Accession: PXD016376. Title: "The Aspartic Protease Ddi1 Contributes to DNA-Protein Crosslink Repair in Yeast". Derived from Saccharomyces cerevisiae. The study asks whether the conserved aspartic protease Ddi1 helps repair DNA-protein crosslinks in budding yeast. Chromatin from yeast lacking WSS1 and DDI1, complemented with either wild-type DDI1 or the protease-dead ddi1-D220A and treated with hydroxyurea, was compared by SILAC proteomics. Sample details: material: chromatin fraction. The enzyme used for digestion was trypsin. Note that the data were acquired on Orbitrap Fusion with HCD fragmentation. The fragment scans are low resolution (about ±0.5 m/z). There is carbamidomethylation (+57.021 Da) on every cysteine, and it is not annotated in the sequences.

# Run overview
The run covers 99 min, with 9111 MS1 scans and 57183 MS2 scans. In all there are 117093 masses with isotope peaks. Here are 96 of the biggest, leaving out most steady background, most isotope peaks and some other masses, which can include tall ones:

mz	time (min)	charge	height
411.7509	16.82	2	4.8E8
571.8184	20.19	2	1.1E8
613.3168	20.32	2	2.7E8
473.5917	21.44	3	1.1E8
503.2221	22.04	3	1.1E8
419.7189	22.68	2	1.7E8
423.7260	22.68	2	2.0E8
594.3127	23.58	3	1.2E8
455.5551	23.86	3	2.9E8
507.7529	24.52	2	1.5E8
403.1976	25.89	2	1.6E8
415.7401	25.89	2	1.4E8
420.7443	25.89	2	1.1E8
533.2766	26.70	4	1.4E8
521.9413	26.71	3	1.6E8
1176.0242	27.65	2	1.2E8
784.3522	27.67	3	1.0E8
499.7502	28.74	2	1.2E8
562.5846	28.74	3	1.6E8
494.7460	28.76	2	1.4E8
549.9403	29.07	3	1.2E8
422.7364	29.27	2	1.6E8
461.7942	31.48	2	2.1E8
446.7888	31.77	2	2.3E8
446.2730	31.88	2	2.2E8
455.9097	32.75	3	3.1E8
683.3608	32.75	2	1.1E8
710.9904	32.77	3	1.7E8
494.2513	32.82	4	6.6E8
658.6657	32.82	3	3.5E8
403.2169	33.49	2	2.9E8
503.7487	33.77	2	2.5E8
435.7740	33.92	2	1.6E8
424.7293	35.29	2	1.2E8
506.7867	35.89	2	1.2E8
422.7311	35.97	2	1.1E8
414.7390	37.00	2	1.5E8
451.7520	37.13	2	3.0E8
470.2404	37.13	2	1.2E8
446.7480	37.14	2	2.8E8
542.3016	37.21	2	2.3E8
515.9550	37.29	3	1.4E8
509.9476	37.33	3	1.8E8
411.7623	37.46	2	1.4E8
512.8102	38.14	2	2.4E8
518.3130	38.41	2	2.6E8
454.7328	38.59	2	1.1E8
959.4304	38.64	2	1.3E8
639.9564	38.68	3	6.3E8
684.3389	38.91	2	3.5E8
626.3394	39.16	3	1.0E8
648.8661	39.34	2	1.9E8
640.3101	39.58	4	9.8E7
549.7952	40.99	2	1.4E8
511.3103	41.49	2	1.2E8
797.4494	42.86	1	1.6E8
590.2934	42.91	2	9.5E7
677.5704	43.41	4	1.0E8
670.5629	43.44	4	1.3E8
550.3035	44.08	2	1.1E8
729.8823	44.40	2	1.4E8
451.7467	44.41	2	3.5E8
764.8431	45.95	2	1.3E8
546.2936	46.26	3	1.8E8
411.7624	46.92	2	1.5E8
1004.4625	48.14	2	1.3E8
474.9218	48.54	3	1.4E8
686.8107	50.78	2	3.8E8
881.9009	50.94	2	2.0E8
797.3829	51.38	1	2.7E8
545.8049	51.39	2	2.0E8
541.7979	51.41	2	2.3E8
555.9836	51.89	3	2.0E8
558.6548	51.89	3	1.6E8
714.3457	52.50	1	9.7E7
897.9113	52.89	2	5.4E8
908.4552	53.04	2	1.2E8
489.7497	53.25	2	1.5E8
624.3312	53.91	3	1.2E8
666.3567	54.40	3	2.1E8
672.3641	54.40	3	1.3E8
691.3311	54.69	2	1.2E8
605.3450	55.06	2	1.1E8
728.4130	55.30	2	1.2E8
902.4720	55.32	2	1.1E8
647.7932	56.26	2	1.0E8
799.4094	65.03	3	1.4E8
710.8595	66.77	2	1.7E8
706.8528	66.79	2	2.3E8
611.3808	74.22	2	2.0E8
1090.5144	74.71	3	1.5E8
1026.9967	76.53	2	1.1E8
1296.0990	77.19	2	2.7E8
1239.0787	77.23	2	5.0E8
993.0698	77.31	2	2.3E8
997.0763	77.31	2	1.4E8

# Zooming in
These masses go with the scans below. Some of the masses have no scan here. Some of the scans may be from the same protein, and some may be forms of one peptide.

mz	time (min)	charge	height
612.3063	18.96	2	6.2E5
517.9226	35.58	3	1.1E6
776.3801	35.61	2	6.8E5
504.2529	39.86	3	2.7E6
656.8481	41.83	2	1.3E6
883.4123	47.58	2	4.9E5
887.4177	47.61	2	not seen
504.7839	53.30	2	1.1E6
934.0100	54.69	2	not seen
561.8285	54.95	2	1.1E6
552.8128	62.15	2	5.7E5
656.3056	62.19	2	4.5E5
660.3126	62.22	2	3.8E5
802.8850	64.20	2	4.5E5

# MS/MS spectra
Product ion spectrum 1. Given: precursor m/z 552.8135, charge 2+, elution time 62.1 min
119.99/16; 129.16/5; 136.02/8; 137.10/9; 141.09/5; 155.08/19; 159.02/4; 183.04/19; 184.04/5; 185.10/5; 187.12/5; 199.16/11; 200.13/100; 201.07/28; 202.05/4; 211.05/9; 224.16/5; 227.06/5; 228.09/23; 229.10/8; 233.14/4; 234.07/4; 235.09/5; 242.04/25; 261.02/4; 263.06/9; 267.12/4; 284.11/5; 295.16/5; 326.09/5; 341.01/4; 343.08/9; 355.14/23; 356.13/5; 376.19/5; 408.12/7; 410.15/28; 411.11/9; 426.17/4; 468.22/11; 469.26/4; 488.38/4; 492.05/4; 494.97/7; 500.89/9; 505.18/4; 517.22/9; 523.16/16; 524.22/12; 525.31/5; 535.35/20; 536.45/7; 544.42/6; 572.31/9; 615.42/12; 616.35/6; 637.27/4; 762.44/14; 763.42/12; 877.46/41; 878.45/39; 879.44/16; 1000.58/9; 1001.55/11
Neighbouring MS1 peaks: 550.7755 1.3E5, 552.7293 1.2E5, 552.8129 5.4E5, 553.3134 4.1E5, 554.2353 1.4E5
Possible identities:
  NLDFFIISK[Label:13C(6)15N(2)] (confidence 99%)
Protein: Signal recognition particle receptor subunit alpha homolog (SRP101, P32916)
Marked peaks:
119.99/16 immonium F; 129.16/5 ?; 136.02/8 ?; 137.10/9 y1-H2O; 141.09/5 ?; 155.08/19 y1; 159.02/4 ?; 183.04/19 ?; 184.04/5 ?; 185.10/5 ?; 187.12/5 ?; 199.16/11 ?; 200.13/100 a2; 201.07/28 ?; 202.05/4 ?; 211.05/9 b2-NH3; 224.16/5 y2-H2O; 227.06/5 ?; 228.09/23 b2; 229.10/8 ?; 233.14/4 ?; 234.07/4 ?; 235.09/5 ?; 242.04/25 y2; 261.02/4 ?; 263.06/9 ?; 267.12/4 ?; 284.11/5 ?; 295.16/5 ?; 326.09/5 b3-NH3; 341.01/4 ?; 343.08/9 b3; 355.14/23 y3; 356.13/5 y3 isotope; 376.19/5 ?; 408.12/7 ?; 410.15/28 ?; 411.11/9 ?; 426.17/4 ?; 468.22/11 y4; 469.26/4 y4 isotope; 488.38/4 ?; 492.05/4 ?; 494.97/7 ?; 500.89/9 ?; 505.18/4 ?; 517.22/9 ?; 523.16/16 ?; 524.22/12 ?; 525.31/5 ?; 535.35/20 ?; 536.45/7 ?; 544.42/6 ?; 572.31/9 ?; 615.42/12 y5; 616.35/6 y5 isotope; 637.27/4 b5; 762.44/14 y6; 763.42/12 ?; 877.46/41 y7; 878.45/39 ?; 879.44/16 ?; 1000.58/9 ?; 1001.55/11 ?

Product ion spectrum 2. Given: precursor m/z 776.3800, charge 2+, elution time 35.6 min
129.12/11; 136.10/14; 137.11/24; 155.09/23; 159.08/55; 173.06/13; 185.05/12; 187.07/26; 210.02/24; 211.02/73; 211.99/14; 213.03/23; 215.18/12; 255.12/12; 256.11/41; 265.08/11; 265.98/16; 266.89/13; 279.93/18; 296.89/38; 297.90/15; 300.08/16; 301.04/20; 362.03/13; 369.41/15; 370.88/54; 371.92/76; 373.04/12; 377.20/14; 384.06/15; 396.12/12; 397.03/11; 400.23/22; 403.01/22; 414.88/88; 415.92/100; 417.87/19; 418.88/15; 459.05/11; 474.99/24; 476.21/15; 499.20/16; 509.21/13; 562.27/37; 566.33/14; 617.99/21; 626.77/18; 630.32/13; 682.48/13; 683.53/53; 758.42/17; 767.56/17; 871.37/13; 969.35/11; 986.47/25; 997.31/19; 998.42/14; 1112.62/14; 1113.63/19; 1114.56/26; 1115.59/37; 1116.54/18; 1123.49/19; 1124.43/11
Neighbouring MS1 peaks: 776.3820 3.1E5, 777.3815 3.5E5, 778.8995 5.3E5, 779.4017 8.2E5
Possible identities:
  SVIEHDSDNWITK[Label:13C(6)15N(2)] (confidence 99%)
Protein: Trehalose synthase complex regulatory subunit TPS3 (TPS3, P38426)
Marked peaks:
129.12/11 ?; 136.10/14 ?; 137.11/24 y1-H2O; 155.09/23 y1; 159.08/55 ?; 173.06/13 ?; 185.05/12 ?; 187.07/26 b2; 210.02/24 ?; 211.02/73 ?; 211.99/14 ?; 213.03/23 ?; 215.18/12 ?; 255.12/12 ?; 256.11/41 y2; 265.08/11 ?; 265.98/16 ?; 266.89/13 ?; 279.93/18 ?; 296.89/38 ?; 297.90/15 ?; 300.08/16 b3; 301.04/20 ?; 362.03/13 ?; 369.41/15 ?; 370.88/54 ?; 371.92/76 ?; 373.04/12 ?; 377.20/14 ?; 384.06/15 ?; 396.12/12 ?; 397.03/11 ?; 400.23/22 ?; 403.01/22 ?; 414.88/88 ?; 415.92/100 ?; 417.87/19 ?; 418.88/15 ?; 459.05/11 ?; 474.99/24 ?; 476.21/15 ?; 499.20/16 ?; 509.21/13 ?; 562.27/37 y9^2+; 566.33/14 b5; 617.99/21 ?; 626.77/18 y10^2+; 630.32/13 ?; 682.48/13 ?; 683.53/53 y11^2+; 758.42/17 ?; 767.56/17 precursor-H2O^2+; 871.37/13 y7; 969.35/11 a9 or y8-NH3; 986.47/25 y8; 997.31/19 b9; 998.42/14 b9 isotope; 1112.62/14 ?; 1113.63/19 ?; 1114.56/26 ?; 1115.59/37 ?; 1116.54/18 ?; 1123.49/19 y9; 1124.43/11 y9 isotope

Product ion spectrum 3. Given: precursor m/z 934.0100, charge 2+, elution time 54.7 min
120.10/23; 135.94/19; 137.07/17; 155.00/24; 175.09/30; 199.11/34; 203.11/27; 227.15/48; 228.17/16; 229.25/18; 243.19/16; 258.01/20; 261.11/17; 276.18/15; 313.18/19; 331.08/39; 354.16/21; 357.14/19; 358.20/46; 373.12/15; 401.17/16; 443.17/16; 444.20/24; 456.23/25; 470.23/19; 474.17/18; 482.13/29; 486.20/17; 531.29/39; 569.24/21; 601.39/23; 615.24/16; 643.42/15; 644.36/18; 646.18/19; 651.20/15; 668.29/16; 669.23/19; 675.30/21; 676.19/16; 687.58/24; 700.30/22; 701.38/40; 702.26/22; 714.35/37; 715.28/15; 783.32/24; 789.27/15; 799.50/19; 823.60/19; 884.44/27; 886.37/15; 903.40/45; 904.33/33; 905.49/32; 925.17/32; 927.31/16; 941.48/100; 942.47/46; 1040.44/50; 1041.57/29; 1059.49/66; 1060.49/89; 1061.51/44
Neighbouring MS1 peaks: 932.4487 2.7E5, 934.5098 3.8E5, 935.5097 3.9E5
Possible identities:
  IIMVGEALVGTDSVQQAK[Label:13C(6)15N(2)] (confidence 99%)
Protein: Signal recognition particle receptor subunit alpha homolog (SRP101, P32916)
Marked peaks:
120.10/23 ?; 135.94/19 ?; 137.07/17 ?; 155.00/24 y1; 175.09/30 ?; 199.11/34 a2; 203.11/27 ?; 227.15/48 b2; 228.17/16 ?; 229.25/18 ?; 243.19/16 ?; 258.01/20 ?; 261.11/17 ?; 276.18/15 ?; 313.18/19 ?; 331.08/39 ?; 354.16/21 y3; 357.14/19 ?; 358.20/46 b3; 373.12/15 ?; 401.17/16 ?; 443.17/16 ?; 444.20/24 ?; 456.23/25 ?; 470.23/19 ?; 474.17/18 ?; 482.13/29 y4; 486.20/17 a5; 531.29/39 ?; 569.24/21 ?; 601.39/23 ?; 615.24/16 a6; 643.42/15 b6; 644.36/18 ?; 646.18/19 ?; 651.20/15 ?; 668.29/16 y6; 669.23/19 ?; 675.30/21 ?; 676.19/16 ?; 687.58/24 ?; 700.30/22 ?; 701.38/40 ?; 702.26/22 ?; 714.35/37 b7; 715.28/15 b7 isotope; 783.32/24 y7; 789.27/15 ?; 799.50/19 a8; 823.60/19 ?; 884.44/27 y8; 886.37/15 ?; 903.40/45 ?; 904.33/33 ?; 905.49/32 ?; 925.17/32 precursor-H2O^2+; 927.31/16 ?; 941.48/100 y9; 942.47/46 y9 isotope; 1040.44/50 y10; 1041.57/29 y10 isotope; 1059.49/66 ?; 1060.49/89 ?; 1061.51/44 ?

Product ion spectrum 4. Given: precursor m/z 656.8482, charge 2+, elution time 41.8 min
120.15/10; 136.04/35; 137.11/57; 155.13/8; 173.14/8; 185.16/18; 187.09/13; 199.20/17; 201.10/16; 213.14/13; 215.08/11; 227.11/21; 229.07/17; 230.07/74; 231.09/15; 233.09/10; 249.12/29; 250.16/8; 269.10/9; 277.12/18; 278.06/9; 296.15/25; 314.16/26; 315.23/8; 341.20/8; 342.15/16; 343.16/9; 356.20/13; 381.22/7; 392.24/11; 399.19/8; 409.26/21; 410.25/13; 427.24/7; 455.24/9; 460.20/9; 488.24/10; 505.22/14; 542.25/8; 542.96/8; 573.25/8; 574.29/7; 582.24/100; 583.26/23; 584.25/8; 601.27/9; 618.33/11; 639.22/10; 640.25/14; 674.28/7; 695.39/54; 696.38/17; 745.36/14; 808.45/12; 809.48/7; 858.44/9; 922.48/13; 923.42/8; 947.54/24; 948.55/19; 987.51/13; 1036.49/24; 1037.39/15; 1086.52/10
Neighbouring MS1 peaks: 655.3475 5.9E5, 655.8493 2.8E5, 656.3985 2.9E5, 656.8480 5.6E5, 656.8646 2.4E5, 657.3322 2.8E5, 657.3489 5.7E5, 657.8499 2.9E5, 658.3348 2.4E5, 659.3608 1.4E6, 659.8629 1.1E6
Possible identities:
  IYNNLLPEGNR[Label:13C(6)15N(4)] (confidence 99%)
Protein: Methylenetetrahydrofolate dehydrogenase [NAD(+)] (MTD1, Q02046)
Marked peaks:
120.15/10 ?; 136.04/35 immonium Y; 137.11/57 ?; 155.13/8 ?; 173.14/8 ?; 185.16/18 y1; 187.09/13 ?; 199.20/17 ?; 201.10/16 ?; 213.14/13 ?; 215.08/11 ?; 227.11/21 ?; 229.07/17 ?; 230.07/74 ?; 231.09/15 ?; 233.09/10 ?; 249.12/29 a2; 250.16/8 ?; 269.10/9 ?; 277.12/18 b2; 278.06/9 ?; 296.15/25 ?; 314.16/26 ?; 315.23/8 ?; 341.20/8 ?; 342.15/16 ?; 343.16/9 ?; 356.20/13 y3; 381.22/7 ?; 392.24/11 ?; 399.19/8 ?; 409.26/21 ?; 410.25/13 ?; 427.24/7 ?; 455.24/9 ?; 460.20/9 ?; 488.24/10 b4-NH3; 505.22/14 b4; 542.25/8 ?; 542.96/8 ?; 573.25/8 ?; 574.29/7 ?; 582.24/100 y5; 583.26/23 y5 isotope; 584.25/8 ?; 601.27/9 b5-NH3; 618.33/11 b5; 639.22/10 ?; 640.25/14 ?; 674.28/7 ?; 695.39/54 y6; 696.38/17 y6 isotope; 745.36/14 ?; 808.45/12 y7; 809.48/7 y7 isotope; 858.44/9 ?; 922.48/13 y8; 923.42/8 y8 isotope; 947.54/24 ?; 948.55/19 ?; 987.51/13 ?; 1036.49/24 y9; 1037.39/15 y9 isotope; 1086.52/10 ?

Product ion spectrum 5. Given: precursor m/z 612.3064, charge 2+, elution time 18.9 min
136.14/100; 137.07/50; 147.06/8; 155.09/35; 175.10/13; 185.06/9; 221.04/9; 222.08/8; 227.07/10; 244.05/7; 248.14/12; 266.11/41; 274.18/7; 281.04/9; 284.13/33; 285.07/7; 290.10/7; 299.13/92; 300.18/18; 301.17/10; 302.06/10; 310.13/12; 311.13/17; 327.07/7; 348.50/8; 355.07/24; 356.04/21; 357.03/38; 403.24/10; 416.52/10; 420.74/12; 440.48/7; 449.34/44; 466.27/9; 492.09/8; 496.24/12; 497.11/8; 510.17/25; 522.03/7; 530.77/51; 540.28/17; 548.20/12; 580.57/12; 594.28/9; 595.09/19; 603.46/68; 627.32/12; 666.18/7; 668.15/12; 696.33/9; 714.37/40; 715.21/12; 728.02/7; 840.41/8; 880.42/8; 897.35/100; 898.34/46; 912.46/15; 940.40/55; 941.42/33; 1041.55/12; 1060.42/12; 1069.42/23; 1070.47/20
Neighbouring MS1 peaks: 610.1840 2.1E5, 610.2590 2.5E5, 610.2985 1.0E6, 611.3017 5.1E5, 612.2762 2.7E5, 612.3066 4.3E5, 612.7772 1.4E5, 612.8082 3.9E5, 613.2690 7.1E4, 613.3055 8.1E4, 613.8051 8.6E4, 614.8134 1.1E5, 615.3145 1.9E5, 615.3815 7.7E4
Possible identities:
  R[Label:13C(6)15N(4)]SLEMSPEEK[Label:13C(6)15N(2)] (confidence 99%)
Protein: Trehalose synthase complex regulatory subunit TPS3 (TPS3, P38426)
Marked peaks:
136.14/100 ?; 137.07/50 ?; 147.06/8 ?; 155.09/35 y1; 175.10/13 ?; 185.06/9 ?; 221.04/9 ?; 222.08/8 ?; 227.07/10 ?; 244.05/7 ?; 248.14/12 ?; 266.11/41 y2-H2O; 274.18/7 ?; 281.04/9 ?; 284.13/33 y2; 285.07/7 ?; 290.10/7 y5-H2O^2+; 299.13/92 y5^2+; 300.18/18 ?; 301.17/10 ?; 302.06/10 ?; 310.13/12 ?; 311.13/17 ?; 327.07/7 ?; 348.50/8 ?; 355.07/24 ?; 356.04/21 ?; 357.03/38 ?; 403.24/10 ?; 416.52/10 ?; 420.74/12 ?; 440.48/7 ?; 449.34/44 ?; 466.27/9 ?; 492.09/8 ?; 496.24/12 b4; 497.11/8 ?; 510.17/25 y4; 522.03/7 ?; 530.77/51 ?; 540.28/17 ?; 548.20/12 ?; 580.57/12 ?; 594.28/9 ?; 595.09/19 ?; 603.46/68 precursor-H2O^2+; 627.32/12 b5; 666.18/7 ?; 668.15/12 ?; 696.33/9 b6-H2O; 714.37/40 b6; 715.21/12 b6 isotope; 728.02/7 ?; 840.41/8 y7-NH3; 880.42/8 ?; 897.35/100 ?; 898.34/46 ?; 912.46/15 a8; 940.40/55 b8; 941.42/33 b8 isotope; 1041.55/12 ?; 1060.42/12 ?; 1069.42/23 b9; 1070.47/20 ?

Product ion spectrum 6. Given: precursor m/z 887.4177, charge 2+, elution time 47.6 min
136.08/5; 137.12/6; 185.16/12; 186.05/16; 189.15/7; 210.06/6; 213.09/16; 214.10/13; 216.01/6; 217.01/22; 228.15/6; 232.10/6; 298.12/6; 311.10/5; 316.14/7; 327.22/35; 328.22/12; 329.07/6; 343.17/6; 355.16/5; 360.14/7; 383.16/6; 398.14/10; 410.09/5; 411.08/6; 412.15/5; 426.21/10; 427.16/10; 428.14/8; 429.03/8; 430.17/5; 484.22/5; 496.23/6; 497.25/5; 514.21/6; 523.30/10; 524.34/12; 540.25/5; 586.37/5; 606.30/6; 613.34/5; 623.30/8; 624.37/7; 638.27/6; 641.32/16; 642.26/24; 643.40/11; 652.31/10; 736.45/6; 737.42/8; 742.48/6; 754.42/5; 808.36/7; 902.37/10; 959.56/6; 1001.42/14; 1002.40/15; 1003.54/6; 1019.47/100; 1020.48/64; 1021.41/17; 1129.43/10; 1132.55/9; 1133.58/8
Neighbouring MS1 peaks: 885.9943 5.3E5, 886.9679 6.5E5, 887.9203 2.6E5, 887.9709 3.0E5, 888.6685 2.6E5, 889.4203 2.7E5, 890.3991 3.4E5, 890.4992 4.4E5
Possible identities:
  SEIDSLQVCEETIDK[Label:13C(6)15N(2)] (confidence 90%)
Protein: Ribosomal lysine N-methyltransferase 4 (RKM4, Q12504)
Marked peaks:
136.08/5 ?; 137.12/6 y1-H2O; 185.16/12 ?; 186.05/16 ?; 189.15/7 a2; 210.06/6 ?; 213.09/16 ?; 214.10/13 ?; 216.01/6 ?; 217.01/22 b2; 228.15/6 ?; 232.10/6 ?; 298.12/6 ?; 311.10/5 ?; 316.14/7 ?; 327.22/35 ?; 328.22/12 ?; 329.07/6 ?; 343.17/6 ?; 355.16/5 ?; 360.14/7 ?; 383.16/6 y3; 398.14/10 ?; 410.09/5 ?; 411.08/6 ?; 412.15/5 ?; 426.21/10 ?; 427.16/10 ?; 428.14/8 ?; 429.03/8 ?; 430.17/5 ?; 484.22/5 y4; 496.23/6 ?; 497.25/5 ?; 514.21/6 b5-H2O; 523.30/10 ?; 524.34/12 ?; 540.25/5 ?; 586.37/5 ?; 606.30/6 ?; 613.34/5 y5; 623.30/8 ?; 624.37/7 ?; 638.27/6 ?; 641.32/16 ?; 642.26/24 ?; 643.40/11 ?; 652.31/10 ?; 736.45/6 ?; 737.42/8 ?; 742.48/6 y6; 754.42/5 ?; 808.36/7 ?; 902.37/10 y7; 959.56/6 ?; 1001.42/14 y8; 1002.40/15 ?; 1003.54/6 ?; 1019.47/100 ?; 1020.48/64 ?; 1021.41/17 ?; 1129.43/10 y9; 1132.55/9 ?; 1133.58/8 ?

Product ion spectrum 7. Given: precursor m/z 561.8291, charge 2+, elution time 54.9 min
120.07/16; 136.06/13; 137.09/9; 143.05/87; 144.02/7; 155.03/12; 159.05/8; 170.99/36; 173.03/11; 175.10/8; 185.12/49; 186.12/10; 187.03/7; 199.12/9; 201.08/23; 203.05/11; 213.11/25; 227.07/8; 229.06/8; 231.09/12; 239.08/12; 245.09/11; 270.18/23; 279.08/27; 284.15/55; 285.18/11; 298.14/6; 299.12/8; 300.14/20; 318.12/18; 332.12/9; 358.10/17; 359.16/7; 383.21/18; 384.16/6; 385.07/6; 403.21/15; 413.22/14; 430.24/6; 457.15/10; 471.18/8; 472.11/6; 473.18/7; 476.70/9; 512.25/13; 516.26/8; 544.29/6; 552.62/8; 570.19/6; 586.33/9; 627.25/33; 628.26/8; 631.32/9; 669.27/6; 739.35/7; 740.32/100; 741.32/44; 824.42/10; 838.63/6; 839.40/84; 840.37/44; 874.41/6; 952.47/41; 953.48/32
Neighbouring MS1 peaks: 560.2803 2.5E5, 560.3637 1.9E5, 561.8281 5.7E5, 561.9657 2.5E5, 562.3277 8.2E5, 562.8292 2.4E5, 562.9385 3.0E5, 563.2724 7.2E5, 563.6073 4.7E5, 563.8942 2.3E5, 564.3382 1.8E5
Possible identities:
  GIIVLDEIDK[Label:13C(6)15N(2)] (confidence 99%)
Protein: ATP-dependent clpX-like chaperone, mitochondrial (MCX1, P38323)
Marked peaks:
120.07/16 ?; 136.06/13 ?; 137.09/9 ?; 143.05/87 a2; 144.02/7 ?; 155.03/12 y1; 159.05/8 ?; 170.99/36 b2; 173.03/11 ?; 175.10/8 ?; 185.12/49 ?; 186.12/10 ?; 187.03/7 ?; 199.12/9 ?; 201.08/23 ?; 203.05/11 ?; 213.11/25 ?; 227.07/8 ?; 229.06/8 ?; 231.09/12 ?; 239.08/12 ?; 245.09/11 ?; 270.18/23 y2; 279.08/27 ?; 284.15/55 b3; 285.18/11 ?; 298.14/6 ?; 299.12/8 ?; 300.14/20 ?; 318.12/18 ?; 332.12/9 ?; 358.10/17 ?; 359.16/7 ?; 383.21/18 y3 or b4; 384.16/6 ?; 385.07/6 ?; 403.21/15 ?; 413.22/14 ?; 430.24/6 ?; 457.15/10 ?; 471.18/8 ?; 472.11/6 ?; 473.18/7 ?; 476.70/9 y8^2+; 512.25/13 y4; 516.26/8 ?; 544.29/6 ?; 552.62/8 ?; 570.19/6 ?; 586.33/9 ?; 627.25/33 y5; 628.26/8 y5 isotope; 631.32/9 ?; 669.27/6 ?; 739.35/7 ?; 740.32/100 y6; 741.32/44 y6 isotope; 824.42/10 ?; 838.63/6 ?; 839.40/84 y7; 840.37/44 y7 isotope; 874.41/6 ?; 952.47/41 y8; 953.48/32 y8 isotope

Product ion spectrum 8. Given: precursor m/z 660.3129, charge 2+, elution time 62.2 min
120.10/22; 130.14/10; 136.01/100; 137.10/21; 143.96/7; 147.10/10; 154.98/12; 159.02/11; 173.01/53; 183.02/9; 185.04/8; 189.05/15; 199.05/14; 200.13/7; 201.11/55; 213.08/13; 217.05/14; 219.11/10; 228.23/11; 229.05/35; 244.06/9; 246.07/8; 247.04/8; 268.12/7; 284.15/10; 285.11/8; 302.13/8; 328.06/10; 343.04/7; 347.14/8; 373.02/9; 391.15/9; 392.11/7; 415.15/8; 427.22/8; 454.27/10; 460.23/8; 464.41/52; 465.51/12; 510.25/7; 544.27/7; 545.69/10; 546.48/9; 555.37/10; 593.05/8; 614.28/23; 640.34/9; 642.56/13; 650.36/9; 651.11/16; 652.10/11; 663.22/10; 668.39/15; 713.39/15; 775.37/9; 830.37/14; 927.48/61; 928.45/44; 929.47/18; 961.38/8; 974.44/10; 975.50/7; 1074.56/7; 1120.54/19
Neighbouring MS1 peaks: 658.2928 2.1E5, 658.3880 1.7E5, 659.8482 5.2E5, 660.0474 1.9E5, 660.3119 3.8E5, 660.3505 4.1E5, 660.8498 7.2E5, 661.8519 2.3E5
Possible identities:
  DTENFVCWLK[Label:13C(6)15N(2)] (confidence 90%)
Protein: Ribosomal lysine N-methyltransferase 4 (RKM4, Q12504)
Marked peaks:
120.10/22 immonium F; 130.14/10 ?; 136.01/100 ?; 137.10/21 ?; 143.96/7 ?; 147.10/10 ?; 154.98/12 y1; 159.02/11 immonium W; 173.01/53 ?; 183.02/9 ?; 185.04/8 ?; 189.05/15 a2; 199.05/14 b2-H2O; 200.13/7 ?; 201.11/55 ?; 213.08/13 ?; 217.05/14 b2; 219.11/10 ?; 228.23/11 ?; 229.05/35 ?; 244.06/9 ?; 246.07/8 ?; 247.04/8 ?; 268.12/7 y2; 284.15/10 ?; 285.11/8 ?; 302.13/8 ?; 328.06/10 b3-H2O; 343.04/7 ?; 347.14/8 ?; 373.02/9 ?; 391.15/9 ?; 392.11/7 ?; 415.15/8 ?; 427.22/8 ?; 454.27/10 y3; 460.23/8 b4; 464.41/52 ?; 465.51/12 ?; 510.25/7 ?; 544.27/7 ?; 545.69/10 ?; 546.48/9 ?; 555.37/10 ?; 593.05/8 ?; 614.28/23 y4; 640.34/9 ?; 642.56/13 ?; 650.36/9 ?; 651.11/16 precursor-H2O^2+; 652.10/11 ?; 663.22/10 ?; 668.39/15 ?; 713.39/15 y5; 775.37/9 ?; 830.37/14 ?; 927.48/61 ?; 928.45/44 ?; 929.47/18 ?; 961.38/8 ?; 974.44/10 y7; 975.50/7 y7 isotope; 1074.56/7 ?; 1120.54/19 ?

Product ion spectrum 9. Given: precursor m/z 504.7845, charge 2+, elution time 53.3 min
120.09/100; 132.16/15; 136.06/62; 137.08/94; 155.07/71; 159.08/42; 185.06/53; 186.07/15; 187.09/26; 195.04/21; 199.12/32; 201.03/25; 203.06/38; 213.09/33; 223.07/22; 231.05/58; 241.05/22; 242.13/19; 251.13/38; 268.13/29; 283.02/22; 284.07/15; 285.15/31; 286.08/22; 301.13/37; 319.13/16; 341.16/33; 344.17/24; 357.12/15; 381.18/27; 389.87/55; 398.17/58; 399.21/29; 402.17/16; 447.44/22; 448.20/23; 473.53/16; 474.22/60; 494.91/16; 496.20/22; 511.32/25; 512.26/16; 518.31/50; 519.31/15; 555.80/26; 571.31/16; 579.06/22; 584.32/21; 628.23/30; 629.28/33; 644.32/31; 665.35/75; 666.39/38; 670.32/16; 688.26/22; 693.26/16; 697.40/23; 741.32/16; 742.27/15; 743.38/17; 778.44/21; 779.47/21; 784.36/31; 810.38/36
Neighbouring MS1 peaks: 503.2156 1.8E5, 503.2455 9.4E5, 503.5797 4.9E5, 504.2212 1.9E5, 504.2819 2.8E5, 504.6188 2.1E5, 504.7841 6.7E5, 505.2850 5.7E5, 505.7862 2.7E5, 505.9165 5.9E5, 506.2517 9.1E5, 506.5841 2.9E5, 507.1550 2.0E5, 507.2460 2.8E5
Possible identities:
  DDLFHILK[Label:13C(6)15N(2)] (confidence 99%)
Protein: ATP-dependent clpX-like chaperone, mitochondrial (MCX1, P38323)
Marked peaks:
120.09/100 immonium F; 132.16/15 ?; 136.06/62 ?; 137.08/94 y1-H2O; 155.07/71 y1; 159.08/42 ?; 185.06/53 ?; 186.07/15 ?; 187.09/26 ?; 195.04/21 ?; 199.12/32 ?; 201.03/25 ?; 203.06/38 a2; 213.09/33 b2-H2O; 223.07/22 ?; 231.05/58 b2; 241.05/22 ?; 242.13/19 ?; 251.13/38 ?; 268.13/29 y2; 283.02/22 ?; 284.07/15 ?; 285.15/31 ?; 286.08/22 ?; 301.13/37 ?; 319.13/16 ?; 341.16/33 ?; 344.17/24 b3; 357.12/15 ?; 381.18/27 y3; 389.87/55 y6^2+; 398.17/58 ?; 399.21/29 ?; 402.17/16 ?; 447.44/22 y7^2+; 448.20/23 ?; 473.53/16 ?; 474.22/60 ?; 494.91/16 ?; 496.20/22 ?; 511.32/25 ?; 512.26/16 ?; 518.31/50 y4; 519.31/15 y4 isotope; 555.80/26 ?; 571.31/16 ?; 579.06/22 ?; 584.32/21 ?; 628.23/30 b5; 629.28/33 ?; 644.32/31 ?; 665.35/75 y5; 666.39/38 y5 isotope; 670.32/16 ?; 688.26/22 ?; 693.26/16 ?; 697.40/23 ?; 741.32/16 b6; 742.27/15 ?; 743.38/17 ?; 778.44/21 y6; 779.47/21 ?; 784.36/31 ?; 810.38/36 ?

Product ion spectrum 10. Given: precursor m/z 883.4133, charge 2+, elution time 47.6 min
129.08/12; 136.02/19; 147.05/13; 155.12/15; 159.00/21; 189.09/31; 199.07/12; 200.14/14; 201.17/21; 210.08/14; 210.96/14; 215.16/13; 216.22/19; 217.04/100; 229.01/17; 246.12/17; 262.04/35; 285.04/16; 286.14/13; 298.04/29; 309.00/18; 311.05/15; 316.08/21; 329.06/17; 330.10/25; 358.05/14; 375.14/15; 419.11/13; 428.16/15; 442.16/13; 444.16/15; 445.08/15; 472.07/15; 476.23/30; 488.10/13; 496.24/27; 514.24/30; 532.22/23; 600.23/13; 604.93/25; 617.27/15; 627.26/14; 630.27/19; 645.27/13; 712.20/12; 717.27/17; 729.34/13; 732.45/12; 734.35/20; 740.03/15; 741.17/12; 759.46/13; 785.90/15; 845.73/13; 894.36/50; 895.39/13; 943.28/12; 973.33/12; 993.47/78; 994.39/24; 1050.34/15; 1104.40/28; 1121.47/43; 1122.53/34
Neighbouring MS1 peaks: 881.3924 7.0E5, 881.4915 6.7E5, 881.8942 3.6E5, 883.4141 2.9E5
Compared with scan 6, this peptide measures about 8.01 Da lighter. The peaks in common include that scan's b2. Moved by the same mass: scan 6's y3 to 375.14, y4 to 476.23, y6 to 734.35, y7 to 894.36, y8 to 993.47.
Possible identities:
  SEIDSLQVCEETIDK (confidence 99%)
Protein: Ribosomal lysine N-methyltransferase 4 (RKM4, Q12504)
Marked peaks:
129.08/12 y1-H2O; 136.02/19 ?; 147.05/13 y1; 155.12/15 ?; 159.00/21 ?; 189.09/31 a2; 199.07/12 b2-H2O; 200.14/14 ?; 201.17/21 ?; 210.08/14 ?; 210.96/14 ?; 215.16/13 ?; 216.22/19 ?; 217.04/100 b2; 229.01/17 ?; 246.12/17 ?; 262.04/35 y2; 285.04/16 ?; 286.14/13 ?; 298.04/29 ?; 309.00/18 ?; 311.05/15 ?; 316.08/21 ?; 329.06/17 ?; 330.10/25 b3; 358.05/14 ?; 375.14/15 y3; 419.11/13 ?; 428.16/15 ?; 442.16/13 ?; 444.16/15 ?; 445.08/15 b4; 472.07/15 ?; 476.23/30 y4; 488.10/13 ?; 496.24/27 ?; 514.24/30 b5-H2O; 532.22/23 b5; 600.23/13 ?; 604.93/25 ?; 617.27/15 a6; 627.26/14 b6-H2O; 630.27/19 ?; 645.27/13 b6; 712.20/12 ?; 717.27/17 y6-NH3; 729.34/13 ?; 732.45/12 ?; 734.35/20 y6; 740.03/15 ?; 741.17/12 ?; 759.46/13 ?; 785.90/15 ?; 845.73/13 ?; 894.36/50 y7; 895.39/13 y7 isotope; 943.28/12 ?; 973.33/12 ?; 993.47/78 y8; 994.39/24 y8 isotope; 1050.34/15 ?; 1104.40/28 y9-NH3; 1121.47/43 y9; 1122.53/34 y9 isotope

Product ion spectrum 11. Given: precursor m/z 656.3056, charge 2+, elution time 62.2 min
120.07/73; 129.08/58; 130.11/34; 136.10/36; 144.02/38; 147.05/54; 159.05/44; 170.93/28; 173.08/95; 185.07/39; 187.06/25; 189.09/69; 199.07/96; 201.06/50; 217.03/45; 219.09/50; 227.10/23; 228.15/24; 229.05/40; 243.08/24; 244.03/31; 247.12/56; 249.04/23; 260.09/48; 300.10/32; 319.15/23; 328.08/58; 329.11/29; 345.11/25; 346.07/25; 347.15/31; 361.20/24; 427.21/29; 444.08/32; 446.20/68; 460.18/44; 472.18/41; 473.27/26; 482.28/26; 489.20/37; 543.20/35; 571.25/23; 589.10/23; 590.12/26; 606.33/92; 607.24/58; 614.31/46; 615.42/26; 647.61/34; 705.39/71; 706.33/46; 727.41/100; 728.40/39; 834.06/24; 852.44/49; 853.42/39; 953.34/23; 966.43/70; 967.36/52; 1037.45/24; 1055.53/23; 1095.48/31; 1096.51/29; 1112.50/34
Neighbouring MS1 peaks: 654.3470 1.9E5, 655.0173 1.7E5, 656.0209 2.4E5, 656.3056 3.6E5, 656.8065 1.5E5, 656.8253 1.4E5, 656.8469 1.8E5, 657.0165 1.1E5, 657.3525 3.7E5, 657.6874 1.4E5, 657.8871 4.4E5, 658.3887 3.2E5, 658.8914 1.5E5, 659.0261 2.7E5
Against scan 8, this peptide measures about 8.01 Da lighter. Recurring here: that scan's b2 and b4. Moved by the same mass: that scan's y1 to 147.05, y2 to 260.09, y3 to 446.20, y4 to 606.33, y5 to 705.39.
Possible identities:
  DTENFVCWLK (confidence 99%)
Protein: Ribosomal lysine N-methyltransferase 4 (RKM4, Q12504)
Marked peaks:
120.07/73 immonium F; 129.08/58 y1-H2O; 130.11/34 ?; 136.10/36 ?; 144.02/38 ?; 147.05/54 y1; 159.05/44 immonium W; 170.93/28 ?; 173.08/95 ?; 185.07/39 ?; 187.06/25 ?; 189.09/69 a2; 199.07/96 b2-H2O; 201.06/50 ?; 217.03/45 b2; 219.09/50 ?; 227.10/23 ?; 228.15/24 ?; 229.05/40 ?; 243.08/24 y2-NH3; 244.03/31 ?; 247.12/56 ?; 249.04/23 ?; 260.09/48 y2; 300.10/32 ?; 319.15/23 ?; 328.08/58 b3-H2O; 329.11/29 ?; 345.11/25 ?; 346.07/25 b3; 347.15/31 ?; 361.20/24 ?; 427.21/29 y6^2+; 444.08/32 ?; 446.20/68 y3; 460.18/44 b4; 472.18/41 ?; 473.27/26 ?; 482.28/26 ?; 489.20/37 ?; 543.20/35 ?; 571.25/23 ?; 589.10/23 ?; 590.12/26 b5-NH3 or y9-H2O^2+; 606.33/92 y4; 607.24/58 ?; 614.31/46 ?; 615.42/26 ?; 647.61/34 precursor-H2O^2+; 705.39/71 y5; 706.33/46 ?; 727.41/100 ?; 728.40/39 ?; 834.06/24 ?; 852.44/49 y6; 853.42/39 ?; 953.34/23 ?; 966.43/70 y7; 967.36/52 y7 isotope; 1037.45/24 ?; 1055.53/23 ?; 1095.48/31 y8; 1096.51/29 ?; 1112.50/34 ?

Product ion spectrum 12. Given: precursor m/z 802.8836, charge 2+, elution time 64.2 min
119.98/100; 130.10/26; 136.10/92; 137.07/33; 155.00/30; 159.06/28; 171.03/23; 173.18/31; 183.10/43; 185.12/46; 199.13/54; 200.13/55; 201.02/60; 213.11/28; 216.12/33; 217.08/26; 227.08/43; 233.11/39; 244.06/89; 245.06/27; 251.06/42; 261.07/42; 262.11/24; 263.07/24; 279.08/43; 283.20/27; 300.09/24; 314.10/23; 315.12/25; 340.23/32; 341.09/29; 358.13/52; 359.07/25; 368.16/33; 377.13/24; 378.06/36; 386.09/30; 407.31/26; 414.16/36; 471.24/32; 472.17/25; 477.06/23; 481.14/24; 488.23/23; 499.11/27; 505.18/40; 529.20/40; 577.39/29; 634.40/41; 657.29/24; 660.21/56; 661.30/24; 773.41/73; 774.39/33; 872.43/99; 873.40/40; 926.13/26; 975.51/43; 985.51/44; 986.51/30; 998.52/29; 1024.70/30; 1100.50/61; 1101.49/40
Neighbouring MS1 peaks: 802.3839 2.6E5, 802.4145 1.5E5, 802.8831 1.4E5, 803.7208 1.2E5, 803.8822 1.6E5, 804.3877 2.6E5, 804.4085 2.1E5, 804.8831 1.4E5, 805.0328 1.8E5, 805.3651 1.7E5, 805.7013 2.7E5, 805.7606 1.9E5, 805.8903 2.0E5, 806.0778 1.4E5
Possible identities:
  DQNFDIVLMDTAGR[Label:13C(6)15N(4)] (confidence 99%)
Protein: Signal recognition particle receptor subunit alpha homolog (SRP101, P32916)
Marked peaks:
119.98/100 immonium F; 130.10/26 ?; 136.10/92 ?; 137.07/33 ?; 155.00/30 ?; 159.06/28 ?; 171.03/23 ?; 173.18/31 ?; 183.10/43 ?; 185.12/46 y1; 199.13/54 ?; 200.13/55 ?; 201.02/60 ?; 213.11/28 ?; 216.12/33 a2; 217.08/26 ?; 227.08/43 b2-NH3; 233.11/39 ?; 244.06/89 b2; 245.06/27 ?; 251.06/42 ?; 261.07/42 ?; 262.11/24 ?; 263.07/24 ?; 279.08/43 ?; 283.20/27 ?; 300.09/24 ?; 314.10/23 ?; 315.12/25 ?; 340.23/32 ?; 341.09/29 ?; 358.13/52 b3; 359.07/25 ?; 368.16/33 ?; 377.13/24 ?; 378.06/36 ?; 386.09/30 ?; 407.31/26 ?; 414.16/36 y4; 471.24/32 ?; 472.17/25 ?; 477.06/23 ?; 481.14/24 ?; 488.23/23 b4-NH3; 499.11/27 ?; 505.18/40 b4; 529.20/40 y5; 577.39/29 ?; 634.40/41 ?; 657.29/24 ?; 660.21/56 y6; 661.30/24 y6 isotope; 773.41/73 y7; 774.39/33 y7 isotope; 872.43/99 y8; 873.40/40 y8 isotope; 926.13/26 ?; 975.51/43 ?; 985.51/44 y9; 986.51/30 y9 isotope; 998.52/29 ?; 1024.70/30 ?; 1100.50/61 y10; 1101.49/40 y10 isotope

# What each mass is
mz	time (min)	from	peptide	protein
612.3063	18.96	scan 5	R[Label:13C(6)15N(4)]SLEMSPEEK[Label:13C(6)15N(2)]	TPS3
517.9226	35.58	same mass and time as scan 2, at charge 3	SVIEHDSDNWITK[Label:13C(6)15N(2)]	TPS3
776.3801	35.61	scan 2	SVIEHDSDNWITK[Label:13C(6)15N(2)]	TPS3
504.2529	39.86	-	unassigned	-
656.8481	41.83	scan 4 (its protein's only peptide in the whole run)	IYNNLLPEGNR[Label:13C(6)15N(4)]	MTD1 (rests on one peptide)
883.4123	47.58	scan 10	SEIDSLQVCEETIDK	RKM4
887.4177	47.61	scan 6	SEIDSLQVCEETIDK[Label:13C(6)15N(2)]	RKM4
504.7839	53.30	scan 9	DDLFHILK[Label:13C(6)15N(2)]	MCX1
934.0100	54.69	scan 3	IIMVGEALVGTDSVQQAK[Label:13C(6)15N(2)]	SRP101
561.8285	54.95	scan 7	GIIVLDEIDK[Label:13C(6)15N(2)]	MCX1
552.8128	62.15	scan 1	NLDFFIISK[Label:13C(6)15N(2)]	SRP101
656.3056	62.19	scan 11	DTENFVCWLK	RKM4
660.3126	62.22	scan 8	DTENFVCWLK[Label:13C(6)15N(2)]	RKM4
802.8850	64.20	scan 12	DQNFDIVLMDTAGR[Label:13C(6)15N(4)]	SRP101

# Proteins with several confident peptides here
- Scans 1, 3 and 12: 3 peptides of Signal recognition particle receptor subunit alpha homolog (SRP101, P32916). These scans cover residues 501-514, 537-554 and 565-573 of its 621 residues.
- Scans 2 and 5: 2 peptides of Trehalose synthase complex regulatory subunit TPS3 (TPS3, P38426). These scans cover residues 727-736 and 746-758 of its 1054 residues.
- Scans 6, 8, 10 and 11: 2 peptides of Ribosomal lysine N-methyltransferase 4 (RKM4, Q12504). These scans cover residues 7-16 and 446-460 of its 494 residues.
- Scans 7 and 9: 2 peptides of ATP-dependent clpX-like chaperone, mitochondrial (MCX1, P38323). These scans cover residues 200-209 and 375-382 of its 520 residues.